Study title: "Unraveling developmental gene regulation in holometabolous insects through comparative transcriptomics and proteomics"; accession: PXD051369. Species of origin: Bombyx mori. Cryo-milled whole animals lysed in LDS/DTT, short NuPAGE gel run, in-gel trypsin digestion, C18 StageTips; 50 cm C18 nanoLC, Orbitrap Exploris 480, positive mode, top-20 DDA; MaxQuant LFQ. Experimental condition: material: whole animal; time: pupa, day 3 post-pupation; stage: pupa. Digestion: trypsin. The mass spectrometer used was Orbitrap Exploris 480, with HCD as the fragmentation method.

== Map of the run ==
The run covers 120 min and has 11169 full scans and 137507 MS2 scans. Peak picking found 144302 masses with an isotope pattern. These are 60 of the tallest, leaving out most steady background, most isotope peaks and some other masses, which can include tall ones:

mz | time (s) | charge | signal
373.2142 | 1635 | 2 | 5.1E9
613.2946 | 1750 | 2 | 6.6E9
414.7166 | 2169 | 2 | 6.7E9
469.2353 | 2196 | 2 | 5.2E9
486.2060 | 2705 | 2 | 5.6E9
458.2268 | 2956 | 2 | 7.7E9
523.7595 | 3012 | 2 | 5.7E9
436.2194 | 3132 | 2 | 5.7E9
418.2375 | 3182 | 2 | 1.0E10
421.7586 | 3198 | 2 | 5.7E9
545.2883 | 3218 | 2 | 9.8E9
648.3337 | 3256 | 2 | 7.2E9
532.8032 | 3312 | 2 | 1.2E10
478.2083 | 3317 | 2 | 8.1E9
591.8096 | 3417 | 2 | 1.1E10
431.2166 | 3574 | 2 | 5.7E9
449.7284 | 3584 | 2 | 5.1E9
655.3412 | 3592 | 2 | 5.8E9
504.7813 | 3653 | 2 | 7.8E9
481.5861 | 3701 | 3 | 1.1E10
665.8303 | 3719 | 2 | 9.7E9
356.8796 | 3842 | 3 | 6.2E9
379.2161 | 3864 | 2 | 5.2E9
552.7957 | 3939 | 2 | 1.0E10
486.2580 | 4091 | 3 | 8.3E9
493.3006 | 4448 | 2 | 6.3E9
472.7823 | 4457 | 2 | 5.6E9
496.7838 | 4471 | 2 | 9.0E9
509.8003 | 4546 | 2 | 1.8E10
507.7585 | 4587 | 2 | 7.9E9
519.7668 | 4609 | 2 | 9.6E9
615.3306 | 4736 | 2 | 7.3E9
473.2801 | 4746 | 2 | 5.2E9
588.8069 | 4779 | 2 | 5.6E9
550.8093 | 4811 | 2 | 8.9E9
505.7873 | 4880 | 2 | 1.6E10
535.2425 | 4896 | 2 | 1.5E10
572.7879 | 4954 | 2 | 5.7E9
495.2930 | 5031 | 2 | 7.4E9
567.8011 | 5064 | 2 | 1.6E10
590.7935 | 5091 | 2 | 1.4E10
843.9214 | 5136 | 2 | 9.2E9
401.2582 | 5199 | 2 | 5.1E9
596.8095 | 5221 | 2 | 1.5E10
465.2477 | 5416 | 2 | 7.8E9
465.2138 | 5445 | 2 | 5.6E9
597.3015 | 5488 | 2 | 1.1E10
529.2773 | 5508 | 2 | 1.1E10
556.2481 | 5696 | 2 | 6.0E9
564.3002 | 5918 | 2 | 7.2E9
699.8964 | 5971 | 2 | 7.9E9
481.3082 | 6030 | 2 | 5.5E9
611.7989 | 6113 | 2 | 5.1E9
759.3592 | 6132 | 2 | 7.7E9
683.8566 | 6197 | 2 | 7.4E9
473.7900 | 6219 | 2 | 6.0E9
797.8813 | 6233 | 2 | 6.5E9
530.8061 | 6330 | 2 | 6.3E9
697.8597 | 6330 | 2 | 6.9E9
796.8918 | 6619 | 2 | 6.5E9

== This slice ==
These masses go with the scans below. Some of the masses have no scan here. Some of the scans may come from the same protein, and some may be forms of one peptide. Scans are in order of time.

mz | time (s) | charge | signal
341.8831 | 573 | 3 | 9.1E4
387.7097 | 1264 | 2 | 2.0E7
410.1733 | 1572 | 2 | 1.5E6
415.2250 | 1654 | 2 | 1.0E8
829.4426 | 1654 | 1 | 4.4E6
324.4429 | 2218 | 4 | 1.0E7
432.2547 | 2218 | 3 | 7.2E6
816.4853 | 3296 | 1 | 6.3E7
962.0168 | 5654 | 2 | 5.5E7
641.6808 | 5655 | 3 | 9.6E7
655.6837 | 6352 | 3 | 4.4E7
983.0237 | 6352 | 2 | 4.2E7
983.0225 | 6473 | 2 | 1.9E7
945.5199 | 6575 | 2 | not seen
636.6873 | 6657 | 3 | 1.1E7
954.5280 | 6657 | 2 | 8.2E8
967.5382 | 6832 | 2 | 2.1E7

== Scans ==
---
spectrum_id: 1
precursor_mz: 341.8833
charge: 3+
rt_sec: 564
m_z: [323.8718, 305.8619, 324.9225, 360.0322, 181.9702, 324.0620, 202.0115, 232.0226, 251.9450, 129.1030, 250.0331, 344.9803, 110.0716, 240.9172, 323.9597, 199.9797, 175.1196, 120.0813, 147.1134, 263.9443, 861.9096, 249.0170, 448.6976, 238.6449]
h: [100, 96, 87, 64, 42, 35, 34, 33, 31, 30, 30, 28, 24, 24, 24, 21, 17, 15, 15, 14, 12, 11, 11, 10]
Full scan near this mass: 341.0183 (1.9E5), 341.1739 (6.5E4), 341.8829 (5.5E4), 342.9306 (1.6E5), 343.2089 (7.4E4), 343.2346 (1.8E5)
Fragment assignments: none
Candidate peptides: unidentified

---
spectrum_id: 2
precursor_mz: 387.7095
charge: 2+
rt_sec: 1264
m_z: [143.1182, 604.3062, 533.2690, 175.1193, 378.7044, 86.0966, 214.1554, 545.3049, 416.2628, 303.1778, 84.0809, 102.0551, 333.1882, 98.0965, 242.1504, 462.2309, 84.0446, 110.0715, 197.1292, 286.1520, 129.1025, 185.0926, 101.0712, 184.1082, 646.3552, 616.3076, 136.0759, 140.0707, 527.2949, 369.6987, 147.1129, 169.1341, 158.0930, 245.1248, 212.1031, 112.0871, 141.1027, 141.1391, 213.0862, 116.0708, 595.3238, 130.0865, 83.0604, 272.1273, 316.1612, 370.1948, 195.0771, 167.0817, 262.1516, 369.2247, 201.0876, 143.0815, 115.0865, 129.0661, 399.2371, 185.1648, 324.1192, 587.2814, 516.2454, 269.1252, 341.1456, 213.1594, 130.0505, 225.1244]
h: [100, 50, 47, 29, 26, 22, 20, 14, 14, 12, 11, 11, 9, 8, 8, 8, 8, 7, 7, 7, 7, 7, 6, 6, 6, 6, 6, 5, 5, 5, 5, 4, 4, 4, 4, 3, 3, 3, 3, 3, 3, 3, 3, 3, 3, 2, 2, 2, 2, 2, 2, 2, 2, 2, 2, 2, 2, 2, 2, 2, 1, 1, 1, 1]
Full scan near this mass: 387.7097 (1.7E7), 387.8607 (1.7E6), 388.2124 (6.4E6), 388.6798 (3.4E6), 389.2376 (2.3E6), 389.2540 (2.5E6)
Fragment assignments:
- imm E-H2O, 84.0446
- imm E, 102.0551
- imm R-NH3, 112.0871
- int AA-CO, 115.0865
- int AA, 143.0815
- a2, 143.1182
- y1-NH3, 158.0930
- y1, 175.1193
- int AE, 201.0876
- a3, 214.1554
- b3, 242.1504
- y2-H2O, 286.1520
- precursor-H2O++, 378.7044
- y4, 462.2309
- y5-NH3, 516.2454
- y5, 533.2690
- y6-NH3, 587.2814
- y6, 604.3062
Candidate peptides:
- AVAASAER, 50%
- LQAATDR, 10%
- none of these, 40%
From: G protein alpha subunit Galpha73B (100307015, C7S8B5), if the peptide is right

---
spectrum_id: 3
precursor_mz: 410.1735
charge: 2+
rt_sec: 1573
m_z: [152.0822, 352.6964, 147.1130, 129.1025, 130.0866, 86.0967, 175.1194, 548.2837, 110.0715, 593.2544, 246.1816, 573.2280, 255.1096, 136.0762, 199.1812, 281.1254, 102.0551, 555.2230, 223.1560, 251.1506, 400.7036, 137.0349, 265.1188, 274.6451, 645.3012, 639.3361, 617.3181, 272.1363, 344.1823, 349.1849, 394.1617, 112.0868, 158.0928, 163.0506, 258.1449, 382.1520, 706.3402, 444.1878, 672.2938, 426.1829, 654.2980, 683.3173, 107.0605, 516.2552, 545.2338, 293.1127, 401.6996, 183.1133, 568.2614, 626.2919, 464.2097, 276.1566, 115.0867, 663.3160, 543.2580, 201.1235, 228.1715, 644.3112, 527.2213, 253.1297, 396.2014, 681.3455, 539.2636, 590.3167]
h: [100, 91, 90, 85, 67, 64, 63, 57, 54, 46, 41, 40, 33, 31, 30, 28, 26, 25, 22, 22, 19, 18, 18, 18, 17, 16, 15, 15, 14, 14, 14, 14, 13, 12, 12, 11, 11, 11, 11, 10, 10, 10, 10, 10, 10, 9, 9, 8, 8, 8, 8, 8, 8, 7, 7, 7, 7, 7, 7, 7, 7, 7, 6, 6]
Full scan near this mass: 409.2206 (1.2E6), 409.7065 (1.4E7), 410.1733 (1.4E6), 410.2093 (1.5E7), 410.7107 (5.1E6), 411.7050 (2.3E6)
Fragment assignments: none
Candidate peptides: no confident match

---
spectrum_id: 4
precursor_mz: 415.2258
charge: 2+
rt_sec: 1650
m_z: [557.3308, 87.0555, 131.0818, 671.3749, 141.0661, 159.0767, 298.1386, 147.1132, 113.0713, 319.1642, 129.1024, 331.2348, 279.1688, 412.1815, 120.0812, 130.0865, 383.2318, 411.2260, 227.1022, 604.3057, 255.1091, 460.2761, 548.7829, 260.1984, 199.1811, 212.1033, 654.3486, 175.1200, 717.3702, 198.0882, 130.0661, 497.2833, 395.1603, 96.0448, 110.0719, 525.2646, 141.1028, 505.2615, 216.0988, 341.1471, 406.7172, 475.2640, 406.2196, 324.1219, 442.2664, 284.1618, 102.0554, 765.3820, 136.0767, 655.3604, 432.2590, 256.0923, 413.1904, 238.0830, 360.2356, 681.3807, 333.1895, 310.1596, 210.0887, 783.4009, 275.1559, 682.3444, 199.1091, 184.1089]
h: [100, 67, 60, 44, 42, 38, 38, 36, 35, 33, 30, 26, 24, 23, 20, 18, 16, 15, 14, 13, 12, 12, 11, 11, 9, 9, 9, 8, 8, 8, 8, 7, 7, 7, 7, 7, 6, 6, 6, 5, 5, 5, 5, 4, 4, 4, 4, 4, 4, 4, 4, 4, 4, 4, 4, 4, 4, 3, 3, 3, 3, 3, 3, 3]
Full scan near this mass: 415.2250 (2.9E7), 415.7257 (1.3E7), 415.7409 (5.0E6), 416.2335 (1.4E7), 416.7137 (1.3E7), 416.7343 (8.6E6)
Fragment assignments:
- imm N, 87.0555
- imm E, 102.0554
- y1-H2O, 129.1024
- y1-NH3, 130.0865
- a2, 131.0818
- b2-H2O, 141.0661
- y1, 147.1132
- b2, 159.0767
- int NP-CO, 184.1089
- int TN-H2O, 198.0882
- int PE-CO, 199.1091
- int NP, 212.1033
- int TN, 216.0988
- int PE, 227.1022
- b3-H2O, 255.1091
- b3-NH3, 256.0923
- y2, 260.1984
- y5++, 279.1688
- int PEA, 298.1386
- y3, 331.2348
- int NPE, 341.1471
- precursor-H2O++, 406.2196
- int PEAI, 411.2260
- int NPEA, 412.1815
- y4-H2O, 442.2664
- y4, 460.2761
- y5, 557.3308
- y6-NH3, 654.3486
- y6, 671.3749
Candidate peptides:
- GTNPEAIK, 99%
From: Heat shock protein hsp21.4 (Hsp21.4, Q5R1P5)

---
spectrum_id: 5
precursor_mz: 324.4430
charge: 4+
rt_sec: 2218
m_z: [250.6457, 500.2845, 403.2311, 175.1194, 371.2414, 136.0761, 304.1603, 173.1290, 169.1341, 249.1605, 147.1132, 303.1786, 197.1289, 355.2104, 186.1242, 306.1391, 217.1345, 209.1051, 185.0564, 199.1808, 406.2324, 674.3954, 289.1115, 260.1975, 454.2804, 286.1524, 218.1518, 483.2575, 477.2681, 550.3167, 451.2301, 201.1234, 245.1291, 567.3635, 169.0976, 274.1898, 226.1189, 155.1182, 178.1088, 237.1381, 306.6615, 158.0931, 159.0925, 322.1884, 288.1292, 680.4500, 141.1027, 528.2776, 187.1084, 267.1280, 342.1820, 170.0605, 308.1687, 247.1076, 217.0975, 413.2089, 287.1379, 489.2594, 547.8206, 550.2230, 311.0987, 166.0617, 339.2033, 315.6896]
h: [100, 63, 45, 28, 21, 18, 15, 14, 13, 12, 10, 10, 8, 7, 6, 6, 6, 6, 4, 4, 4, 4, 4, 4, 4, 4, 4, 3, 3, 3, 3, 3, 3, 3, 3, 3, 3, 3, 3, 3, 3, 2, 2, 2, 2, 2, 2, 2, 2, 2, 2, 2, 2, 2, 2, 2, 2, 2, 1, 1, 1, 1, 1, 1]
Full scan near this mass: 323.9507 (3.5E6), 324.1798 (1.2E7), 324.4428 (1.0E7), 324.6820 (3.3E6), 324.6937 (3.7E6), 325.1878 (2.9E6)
Fragment assignments:
- y1, 147.1132
- a2, 173.1290
- y3++, 178.1088
- b2, 201.1234
- y2, 218.1518
- y3, 355.2104
- y4, 454.2804
- y9++, 547.8206
- y5, 567.3635
- y6, 680.4500
Candidate peptides:
- TVDNK[+57.0215]LLVHAK, 30%
- [+57.0215]-TVDNKLLVHAK, 5%
- none of these, 65%
From: Heat shock protein hsp21.4 (Hsp21.4, Q5R1P5), if the peptide is right

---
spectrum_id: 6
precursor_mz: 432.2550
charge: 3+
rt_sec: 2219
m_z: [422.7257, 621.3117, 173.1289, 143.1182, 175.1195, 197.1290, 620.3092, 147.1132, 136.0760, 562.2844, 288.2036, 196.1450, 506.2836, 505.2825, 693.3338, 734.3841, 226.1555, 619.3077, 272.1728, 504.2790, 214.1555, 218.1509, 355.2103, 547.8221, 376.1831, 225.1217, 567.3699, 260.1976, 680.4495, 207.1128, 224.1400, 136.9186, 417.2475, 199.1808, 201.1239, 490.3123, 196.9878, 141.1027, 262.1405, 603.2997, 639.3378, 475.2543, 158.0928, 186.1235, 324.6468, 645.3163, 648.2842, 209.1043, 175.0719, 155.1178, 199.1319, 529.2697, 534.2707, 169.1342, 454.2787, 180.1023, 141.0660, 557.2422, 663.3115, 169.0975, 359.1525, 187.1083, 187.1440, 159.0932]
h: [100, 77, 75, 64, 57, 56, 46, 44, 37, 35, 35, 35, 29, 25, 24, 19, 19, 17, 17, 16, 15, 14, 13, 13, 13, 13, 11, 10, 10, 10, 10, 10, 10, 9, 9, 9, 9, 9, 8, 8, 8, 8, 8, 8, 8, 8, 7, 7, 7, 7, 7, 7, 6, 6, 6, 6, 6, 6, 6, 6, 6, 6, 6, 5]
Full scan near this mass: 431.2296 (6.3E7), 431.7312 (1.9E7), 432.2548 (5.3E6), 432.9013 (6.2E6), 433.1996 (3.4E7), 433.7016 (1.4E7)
Fragment assignments:
- y1, 147.1132
- a2, 173.1289
- b2, 201.1239
- y2, 218.1509
- y3, 355.2103
- y4, 454.2787
- y8++, 490.3123
- y9++, 547.8221
- y5, 567.3699
- y6, 680.4495
Candidate peptides:
- TVDNK[+57.0215]LLVHAK, 70%
- none of these, 30%
From: Heat shock protein hsp21.4 (Hsp21.4, Q5R1P5), if the peptide is right

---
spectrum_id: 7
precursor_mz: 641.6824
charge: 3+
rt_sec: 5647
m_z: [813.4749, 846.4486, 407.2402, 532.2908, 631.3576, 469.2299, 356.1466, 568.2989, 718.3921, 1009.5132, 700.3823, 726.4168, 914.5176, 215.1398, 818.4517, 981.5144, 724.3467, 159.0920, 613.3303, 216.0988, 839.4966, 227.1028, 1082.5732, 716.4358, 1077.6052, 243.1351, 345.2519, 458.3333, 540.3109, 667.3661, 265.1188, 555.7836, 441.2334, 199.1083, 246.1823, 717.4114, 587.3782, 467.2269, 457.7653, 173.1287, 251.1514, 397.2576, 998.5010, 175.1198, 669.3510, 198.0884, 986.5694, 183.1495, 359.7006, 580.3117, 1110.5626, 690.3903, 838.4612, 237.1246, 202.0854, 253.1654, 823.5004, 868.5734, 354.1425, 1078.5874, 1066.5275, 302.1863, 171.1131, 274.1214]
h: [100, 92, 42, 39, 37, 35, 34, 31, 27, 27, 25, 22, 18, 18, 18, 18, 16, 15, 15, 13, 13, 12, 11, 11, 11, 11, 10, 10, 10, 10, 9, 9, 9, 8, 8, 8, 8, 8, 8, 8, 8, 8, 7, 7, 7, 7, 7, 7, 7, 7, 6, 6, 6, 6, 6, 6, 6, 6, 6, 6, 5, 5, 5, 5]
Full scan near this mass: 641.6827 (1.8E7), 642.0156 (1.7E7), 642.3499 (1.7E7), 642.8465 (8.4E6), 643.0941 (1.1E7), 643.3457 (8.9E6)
Fragment assignments:
- int TP-CO, 171.1131
- y3++, 173.1287
- int SQ-H2O, 198.0884
- int TP, 199.1083
- int SQ, 216.0988
- int PE, 227.1028
- int YT-CO, 237.1246
- y2, 246.1823
- b2-NH3, 253.1654
- int YT, 265.1188
- y3, 345.2519
- int PEE, 356.1466
- b6++, 359.7006
- y7++, 407.2402
- y8++, 457.7653
- y4, 458.3333
- int PEEI, 469.2299
- b4, 532.2908
- b9++, 555.7836
- int PEEIV, 568.2989
- y5, 587.3782
- b5, 631.3576
- int PEEIVV, 667.3661
- b6-H2O, 700.3823
- b6, 718.3921
- b12-H2O++, 724.3467
- y7, 813.4749
- a7, 818.4517
- b7, 846.4486
- y8, 914.5176
- a8, 981.5144
- b8, 1009.5132
- a9, 1082.5732
- b9, 1110.5626
Candidate peptides:
- LRFDVSQYTPEEIVVK, 99%
From: Heat shock protein hsp21.4 (Hsp21.4, Q5R1P5)
Likely interfering peptide: LEQSNTDFFILSEHIK (3+), giving b2 243.1351, y3 397.2576, y5 613.3303, y6 726.4168, y7 839.4966, y8 986.5694

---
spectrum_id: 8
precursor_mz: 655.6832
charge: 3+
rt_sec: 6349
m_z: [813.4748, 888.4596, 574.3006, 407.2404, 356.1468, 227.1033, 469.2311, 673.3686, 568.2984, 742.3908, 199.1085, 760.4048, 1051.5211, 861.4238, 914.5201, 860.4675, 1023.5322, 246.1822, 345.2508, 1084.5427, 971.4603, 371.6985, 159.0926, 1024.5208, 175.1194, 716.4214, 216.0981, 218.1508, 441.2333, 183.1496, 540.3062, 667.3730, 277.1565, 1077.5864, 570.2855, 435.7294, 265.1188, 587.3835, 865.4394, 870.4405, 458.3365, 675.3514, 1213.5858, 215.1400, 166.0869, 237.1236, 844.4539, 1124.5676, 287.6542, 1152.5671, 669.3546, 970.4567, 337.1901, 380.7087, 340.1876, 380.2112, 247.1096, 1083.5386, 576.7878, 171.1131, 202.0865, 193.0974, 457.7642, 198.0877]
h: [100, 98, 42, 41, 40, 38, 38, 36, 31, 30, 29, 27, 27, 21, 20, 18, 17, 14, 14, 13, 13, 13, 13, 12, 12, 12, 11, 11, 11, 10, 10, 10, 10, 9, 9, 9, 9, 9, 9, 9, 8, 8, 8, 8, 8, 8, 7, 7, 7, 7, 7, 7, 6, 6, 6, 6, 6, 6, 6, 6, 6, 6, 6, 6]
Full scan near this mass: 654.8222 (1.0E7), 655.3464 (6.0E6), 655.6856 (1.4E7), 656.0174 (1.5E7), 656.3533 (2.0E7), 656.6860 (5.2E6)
Compared with scan 7, this peptide measures about 42.00 Da heavier. The peaks in common include that scan's y2, y3, y4, y5, y7, y7++, y8 and y8++. Shifted by that mass, divided by the ion's charge: that scan's b4 to 574.3006, b5 to 673.3686, b6 to 760.4048, b6++ to 380.7087, b7 to 888.4596.
Fragment assignments:
- int TP-CO, 171.1131
- int SQ-H2O, 198.0877
- int TP, 199.1085
- int SQ, 216.0981
- int PE, 227.1033
- int YT-CO, 237.1236
- y2, 246.1822
- int YT-H2O, 247.1096
- int YT, 265.1188
- b4++, 287.6542
- b5++, 337.1901
- y3, 345.2508
- int PEE, 356.1468
- b6-H2O++, 371.6985
- b6++, 380.7087
- y7++, 407.2404
- b7-H2O++, 435.7294
- y8++, 457.7642
- y4, 458.3365
- int PEEI, 469.2311
- int PEEIV, 568.2984
- b4, 574.3006
- b9++, 576.7878
- y5, 587.3835
- int PEEIVV, 667.3730
- b5, 673.3686
- y6, 716.4214
- b6-H2O, 742.3908
- b6, 760.4048
- y7, 813.4748
- a7, 860.4675
- b7, 888.4596
- y8, 914.5201
- a8, 1023.5322
- b8, 1051.5211
- y9, 1077.5864
- b9, 1152.5671
Candidate peptides:
- [+42.0106]-LRFDVSQYTPEEIVVK, 85%
- none of these, 15%
From: Heat shock protein hsp21.4 (Hsp21.4, Q5R1P5)

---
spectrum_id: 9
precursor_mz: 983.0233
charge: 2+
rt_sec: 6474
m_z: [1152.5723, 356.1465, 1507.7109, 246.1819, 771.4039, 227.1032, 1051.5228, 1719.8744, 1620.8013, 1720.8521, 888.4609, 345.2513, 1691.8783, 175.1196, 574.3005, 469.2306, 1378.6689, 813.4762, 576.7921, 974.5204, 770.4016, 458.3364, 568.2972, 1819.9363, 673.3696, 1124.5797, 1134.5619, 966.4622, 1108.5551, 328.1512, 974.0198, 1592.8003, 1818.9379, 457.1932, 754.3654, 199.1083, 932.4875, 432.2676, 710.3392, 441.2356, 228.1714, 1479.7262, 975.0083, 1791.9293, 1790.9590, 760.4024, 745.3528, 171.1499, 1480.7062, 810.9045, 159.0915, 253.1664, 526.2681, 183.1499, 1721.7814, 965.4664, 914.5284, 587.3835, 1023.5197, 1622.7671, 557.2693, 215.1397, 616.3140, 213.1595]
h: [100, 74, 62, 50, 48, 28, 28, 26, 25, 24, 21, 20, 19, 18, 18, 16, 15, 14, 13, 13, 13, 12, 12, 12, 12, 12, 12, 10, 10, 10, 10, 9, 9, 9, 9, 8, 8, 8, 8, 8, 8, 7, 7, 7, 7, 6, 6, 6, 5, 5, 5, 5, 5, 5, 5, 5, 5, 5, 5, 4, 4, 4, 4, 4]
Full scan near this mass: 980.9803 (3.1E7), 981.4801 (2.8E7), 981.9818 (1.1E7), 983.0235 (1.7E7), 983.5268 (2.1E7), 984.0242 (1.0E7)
Fragment assignments: none
Candidate peptides: unidentified

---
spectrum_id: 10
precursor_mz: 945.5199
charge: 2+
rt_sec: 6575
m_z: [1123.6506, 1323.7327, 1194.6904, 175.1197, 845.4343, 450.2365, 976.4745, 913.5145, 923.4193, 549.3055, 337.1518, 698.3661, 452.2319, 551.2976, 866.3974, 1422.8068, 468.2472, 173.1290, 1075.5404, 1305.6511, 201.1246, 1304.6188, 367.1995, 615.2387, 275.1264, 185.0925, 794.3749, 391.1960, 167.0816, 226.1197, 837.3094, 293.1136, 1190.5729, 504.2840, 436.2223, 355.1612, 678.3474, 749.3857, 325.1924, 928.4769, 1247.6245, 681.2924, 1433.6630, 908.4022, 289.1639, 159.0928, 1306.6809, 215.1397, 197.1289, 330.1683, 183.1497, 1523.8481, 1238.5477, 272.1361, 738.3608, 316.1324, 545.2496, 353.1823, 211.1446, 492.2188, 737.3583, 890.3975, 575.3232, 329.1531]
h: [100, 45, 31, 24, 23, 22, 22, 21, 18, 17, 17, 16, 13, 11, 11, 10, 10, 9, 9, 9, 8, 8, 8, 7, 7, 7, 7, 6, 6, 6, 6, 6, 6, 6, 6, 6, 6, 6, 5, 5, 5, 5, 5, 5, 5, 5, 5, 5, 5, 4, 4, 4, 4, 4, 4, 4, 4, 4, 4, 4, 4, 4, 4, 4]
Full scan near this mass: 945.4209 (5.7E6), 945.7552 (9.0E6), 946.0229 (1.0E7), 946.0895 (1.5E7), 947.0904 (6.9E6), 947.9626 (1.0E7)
Fragment assignments:
- int TV-CO, 173.1290
- y1, 175.1197
- int PL-CO, 183.1497
- int LT-H2O, 197.1289
- int TV, 201.1246
- int PL, 211.1446
- int LT, 215.1397
- a3, 226.1197
- y2-H2O, 272.1361
- int TVE, 330.1683
- b4, 367.1995
- y3, 391.1960
- b5-H2O, 450.2365
- b5, 468.2472
- y4, 504.2840
- b6-H2O, 549.3055
- y5, 575.3232
- b7-H2O, 678.3474
- b8-H2O, 749.3857
- y8, 913.5145
- y10, 1123.6506
- y11, 1194.6904
- y12, 1323.7327
- y13, 1422.8068
- y14, 1523.8481
Candidate peptides:
- D[-18.0106]GVLTVEAPLPQLAITDR, 85%
- none of these, 15%
From: Heat shock protein hsp21.4 (Hsp21.4, Q5R1P5)

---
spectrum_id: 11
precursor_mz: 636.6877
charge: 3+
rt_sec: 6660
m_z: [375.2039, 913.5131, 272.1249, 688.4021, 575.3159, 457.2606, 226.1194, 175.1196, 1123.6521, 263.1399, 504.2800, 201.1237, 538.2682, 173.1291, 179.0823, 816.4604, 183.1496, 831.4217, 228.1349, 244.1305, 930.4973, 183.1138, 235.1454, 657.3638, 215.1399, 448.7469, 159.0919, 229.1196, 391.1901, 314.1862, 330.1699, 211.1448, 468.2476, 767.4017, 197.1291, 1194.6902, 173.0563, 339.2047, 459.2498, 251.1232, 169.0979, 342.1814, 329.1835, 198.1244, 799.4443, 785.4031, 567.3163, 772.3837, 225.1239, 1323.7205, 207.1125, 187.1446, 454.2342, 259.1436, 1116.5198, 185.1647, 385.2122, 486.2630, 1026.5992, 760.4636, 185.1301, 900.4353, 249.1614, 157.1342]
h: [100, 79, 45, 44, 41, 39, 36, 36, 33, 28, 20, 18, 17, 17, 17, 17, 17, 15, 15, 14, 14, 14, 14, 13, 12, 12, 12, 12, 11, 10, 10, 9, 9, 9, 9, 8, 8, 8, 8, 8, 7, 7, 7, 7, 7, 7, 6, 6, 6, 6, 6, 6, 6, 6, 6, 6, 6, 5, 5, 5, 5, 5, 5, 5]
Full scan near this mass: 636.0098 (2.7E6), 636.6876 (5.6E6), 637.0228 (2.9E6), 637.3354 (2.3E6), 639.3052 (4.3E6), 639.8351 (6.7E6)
Compared with scan 10, this peptide measures about 18.02 Da heavier. Shared peaks include scan 10's y1, y4, y5, y8, y10, y11 and y12. Shifted by that mass: that scan's b4 to 385.2122, b5 to 486.2630.
Fragment assignments:
- int LA-CO, 157.1342
- int AP, 169.0979
- b2, 173.0563
- int TV-CO, 173.1291
- y1, 175.1196
- int TV-H2O, 183.1138
- int PL-CO, 183.1496
- int LA, 185.1301
- int LT-CO, 187.1446
- int LT-H2O, 197.1291
- int PQ-CO, 198.1244
- int TV, 201.1237
- int PL, 211.1448
- int LT, 215.1399
- int PQ, 226.1194
- int VE, 229.1196
- a3, 244.1305
- b3, 272.1249
- int TVE, 330.1699
- int LPQ, 339.2047
- b4, 385.2122
- y8-NH3++, 448.7469
- y8++, 457.2606
- b5-H2O, 468.2476
- b5, 486.2630
- y4, 504.2800
- b6-H2O, 567.3163
- y5, 575.3159
- y6, 688.4021
- b8-H2O, 767.4017
- b8, 785.4031
- y7, 816.4604
- y8, 913.5131
- y9, 1026.5992
- y10, 1123.6521
- y11, 1194.6902
- y12, 1323.7205
Candidate peptides:
- DGVLTVEAPLPQLAITDR, 99%
From: Heat shock protein hsp21.4 (Hsp21.4, Q5R1P5)

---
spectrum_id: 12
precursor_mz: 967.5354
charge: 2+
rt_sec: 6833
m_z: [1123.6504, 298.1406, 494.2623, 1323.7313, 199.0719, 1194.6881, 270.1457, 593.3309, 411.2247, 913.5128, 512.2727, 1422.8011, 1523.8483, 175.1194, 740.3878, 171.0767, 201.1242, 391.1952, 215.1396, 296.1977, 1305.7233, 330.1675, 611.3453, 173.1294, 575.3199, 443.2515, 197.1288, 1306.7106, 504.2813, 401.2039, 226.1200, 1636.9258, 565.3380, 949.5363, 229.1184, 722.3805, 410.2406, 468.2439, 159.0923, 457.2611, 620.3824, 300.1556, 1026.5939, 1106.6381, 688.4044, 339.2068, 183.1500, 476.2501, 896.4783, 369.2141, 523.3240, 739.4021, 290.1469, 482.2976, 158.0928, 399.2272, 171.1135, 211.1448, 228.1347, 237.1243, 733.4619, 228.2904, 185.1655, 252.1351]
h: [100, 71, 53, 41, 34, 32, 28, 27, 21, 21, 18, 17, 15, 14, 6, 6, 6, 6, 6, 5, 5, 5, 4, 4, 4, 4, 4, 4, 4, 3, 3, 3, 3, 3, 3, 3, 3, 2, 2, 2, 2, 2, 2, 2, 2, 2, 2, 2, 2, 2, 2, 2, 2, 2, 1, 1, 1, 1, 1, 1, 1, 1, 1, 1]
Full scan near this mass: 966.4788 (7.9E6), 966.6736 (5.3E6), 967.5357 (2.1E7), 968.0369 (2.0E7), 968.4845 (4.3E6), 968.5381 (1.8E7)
Compared with scan 11, the neutral mass is about 26.01 Da heavier. The peaks in common include scan 11's y4, y5, y6, y8, y9, y10, y11 and y12. Shifted by that mass: that scan's b2 to 199.0719, b3 to 298.1406, b4 to 411.2247, b5 to 512.2727.
Fragment assignments:
- y1-NH3, 158.0928
- a2, 171.0767
- int TV-CO, 173.1294
- y1, 175.1194
- int PL-CO, 183.1500
- int LT-H2O, 197.1288
- b2, 199.0719
- int TV, 201.1242
- int PL, 211.1448
- int LT, 215.1396
- int PQ, 226.1200
- int VE, 229.1184
- a3, 270.1457
- y2, 290.1469
- b3, 298.1406
- int VEA, 300.1556
- int TVE, 330.1675
- int LPQ, 339.2068
- y3, 391.1952
- int TVEA, 401.2039
- int PQLA, 410.2406
- b4, 411.2247
- int LTVE, 443.2515
- b5-H2O, 494.2623
- y4, 504.2813
- b5, 512.2727
- int PQLAI, 523.3240
- y5, 575.3199
- b6-H2O, 593.3309
- b6, 611.3453
- int PLPQLA, 620.3824
- y6, 688.4044
- b7-H2O, 722.3805
- b7, 740.3878
- y8-NH3, 896.4783
- y8, 913.5128
- y9, 1026.5939
- y10, 1123.6504
- y11, 1194.6881
- y12-H2O, 1305.7233
- y12-NH3, 1306.7106
- y12, 1323.7313
- y13, 1422.8011
- y14, 1523.8483
- y15, 1636.9258
Candidate peptides:
- [+26.0157]-DGVLTVEAPLPQLAITDR, 90%
From: Heat shock protein hsp21.4 (Hsp21.4, Q5R1P5)

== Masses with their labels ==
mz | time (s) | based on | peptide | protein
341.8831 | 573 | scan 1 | unknown | -
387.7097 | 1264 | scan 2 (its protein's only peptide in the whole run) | AVAASAER (uncertain) | G protein alpha subunit Galpha73B (C7S8B5), if the peptide is right (rests on one peptide)
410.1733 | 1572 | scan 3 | unknown | -
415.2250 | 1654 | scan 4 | GTNPEAIK | Hsp21.4
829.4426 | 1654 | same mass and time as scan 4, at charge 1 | GTNPEAIK | Hsp21.4
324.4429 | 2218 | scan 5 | TVDNK[+57.0215]LLVHAK (only a guess) | Hsp21.4, if the peptide is right
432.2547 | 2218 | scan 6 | TVDNK[+57.0215]LLVHAK (uncertain) | Hsp21.4, if the peptide is right
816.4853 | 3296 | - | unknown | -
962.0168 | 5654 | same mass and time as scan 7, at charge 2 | LRFDVSQYTPEEIVVK | Hsp21.4
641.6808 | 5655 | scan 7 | LRFDVSQYTPEEIVVK | Hsp21.4
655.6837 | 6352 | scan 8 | [+42.0106]-LRFDVSQYTPEEIVVK | Hsp21.4
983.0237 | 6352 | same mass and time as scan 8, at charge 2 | [+42.0106]-LRFDVSQYTPEEIVVK | Hsp21.4
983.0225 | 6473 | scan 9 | unknown | -
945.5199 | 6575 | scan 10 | D[-18.0106]GVLTVEAPLPQLAITDR | Hsp21.4
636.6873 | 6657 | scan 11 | DGVLTVEAPLPQLAITDR | Hsp21.4
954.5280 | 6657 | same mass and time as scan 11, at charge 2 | DGVLTVEAPLPQLAITDR | Hsp21.4
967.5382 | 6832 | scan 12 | [+26.0157]-DGVLTVEAPLPQLAITDR | Hsp21.4

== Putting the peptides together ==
- Scans 4, 7, 8, 10, 11 and 12: 3 peptides of Heat shock protein hsp21.4 (Hsp21.4, Q5R1P5). These scans cover residues 101-116, 150-157 and 163-180 of its 187 residues. Scans 5 and 6 may belong here too.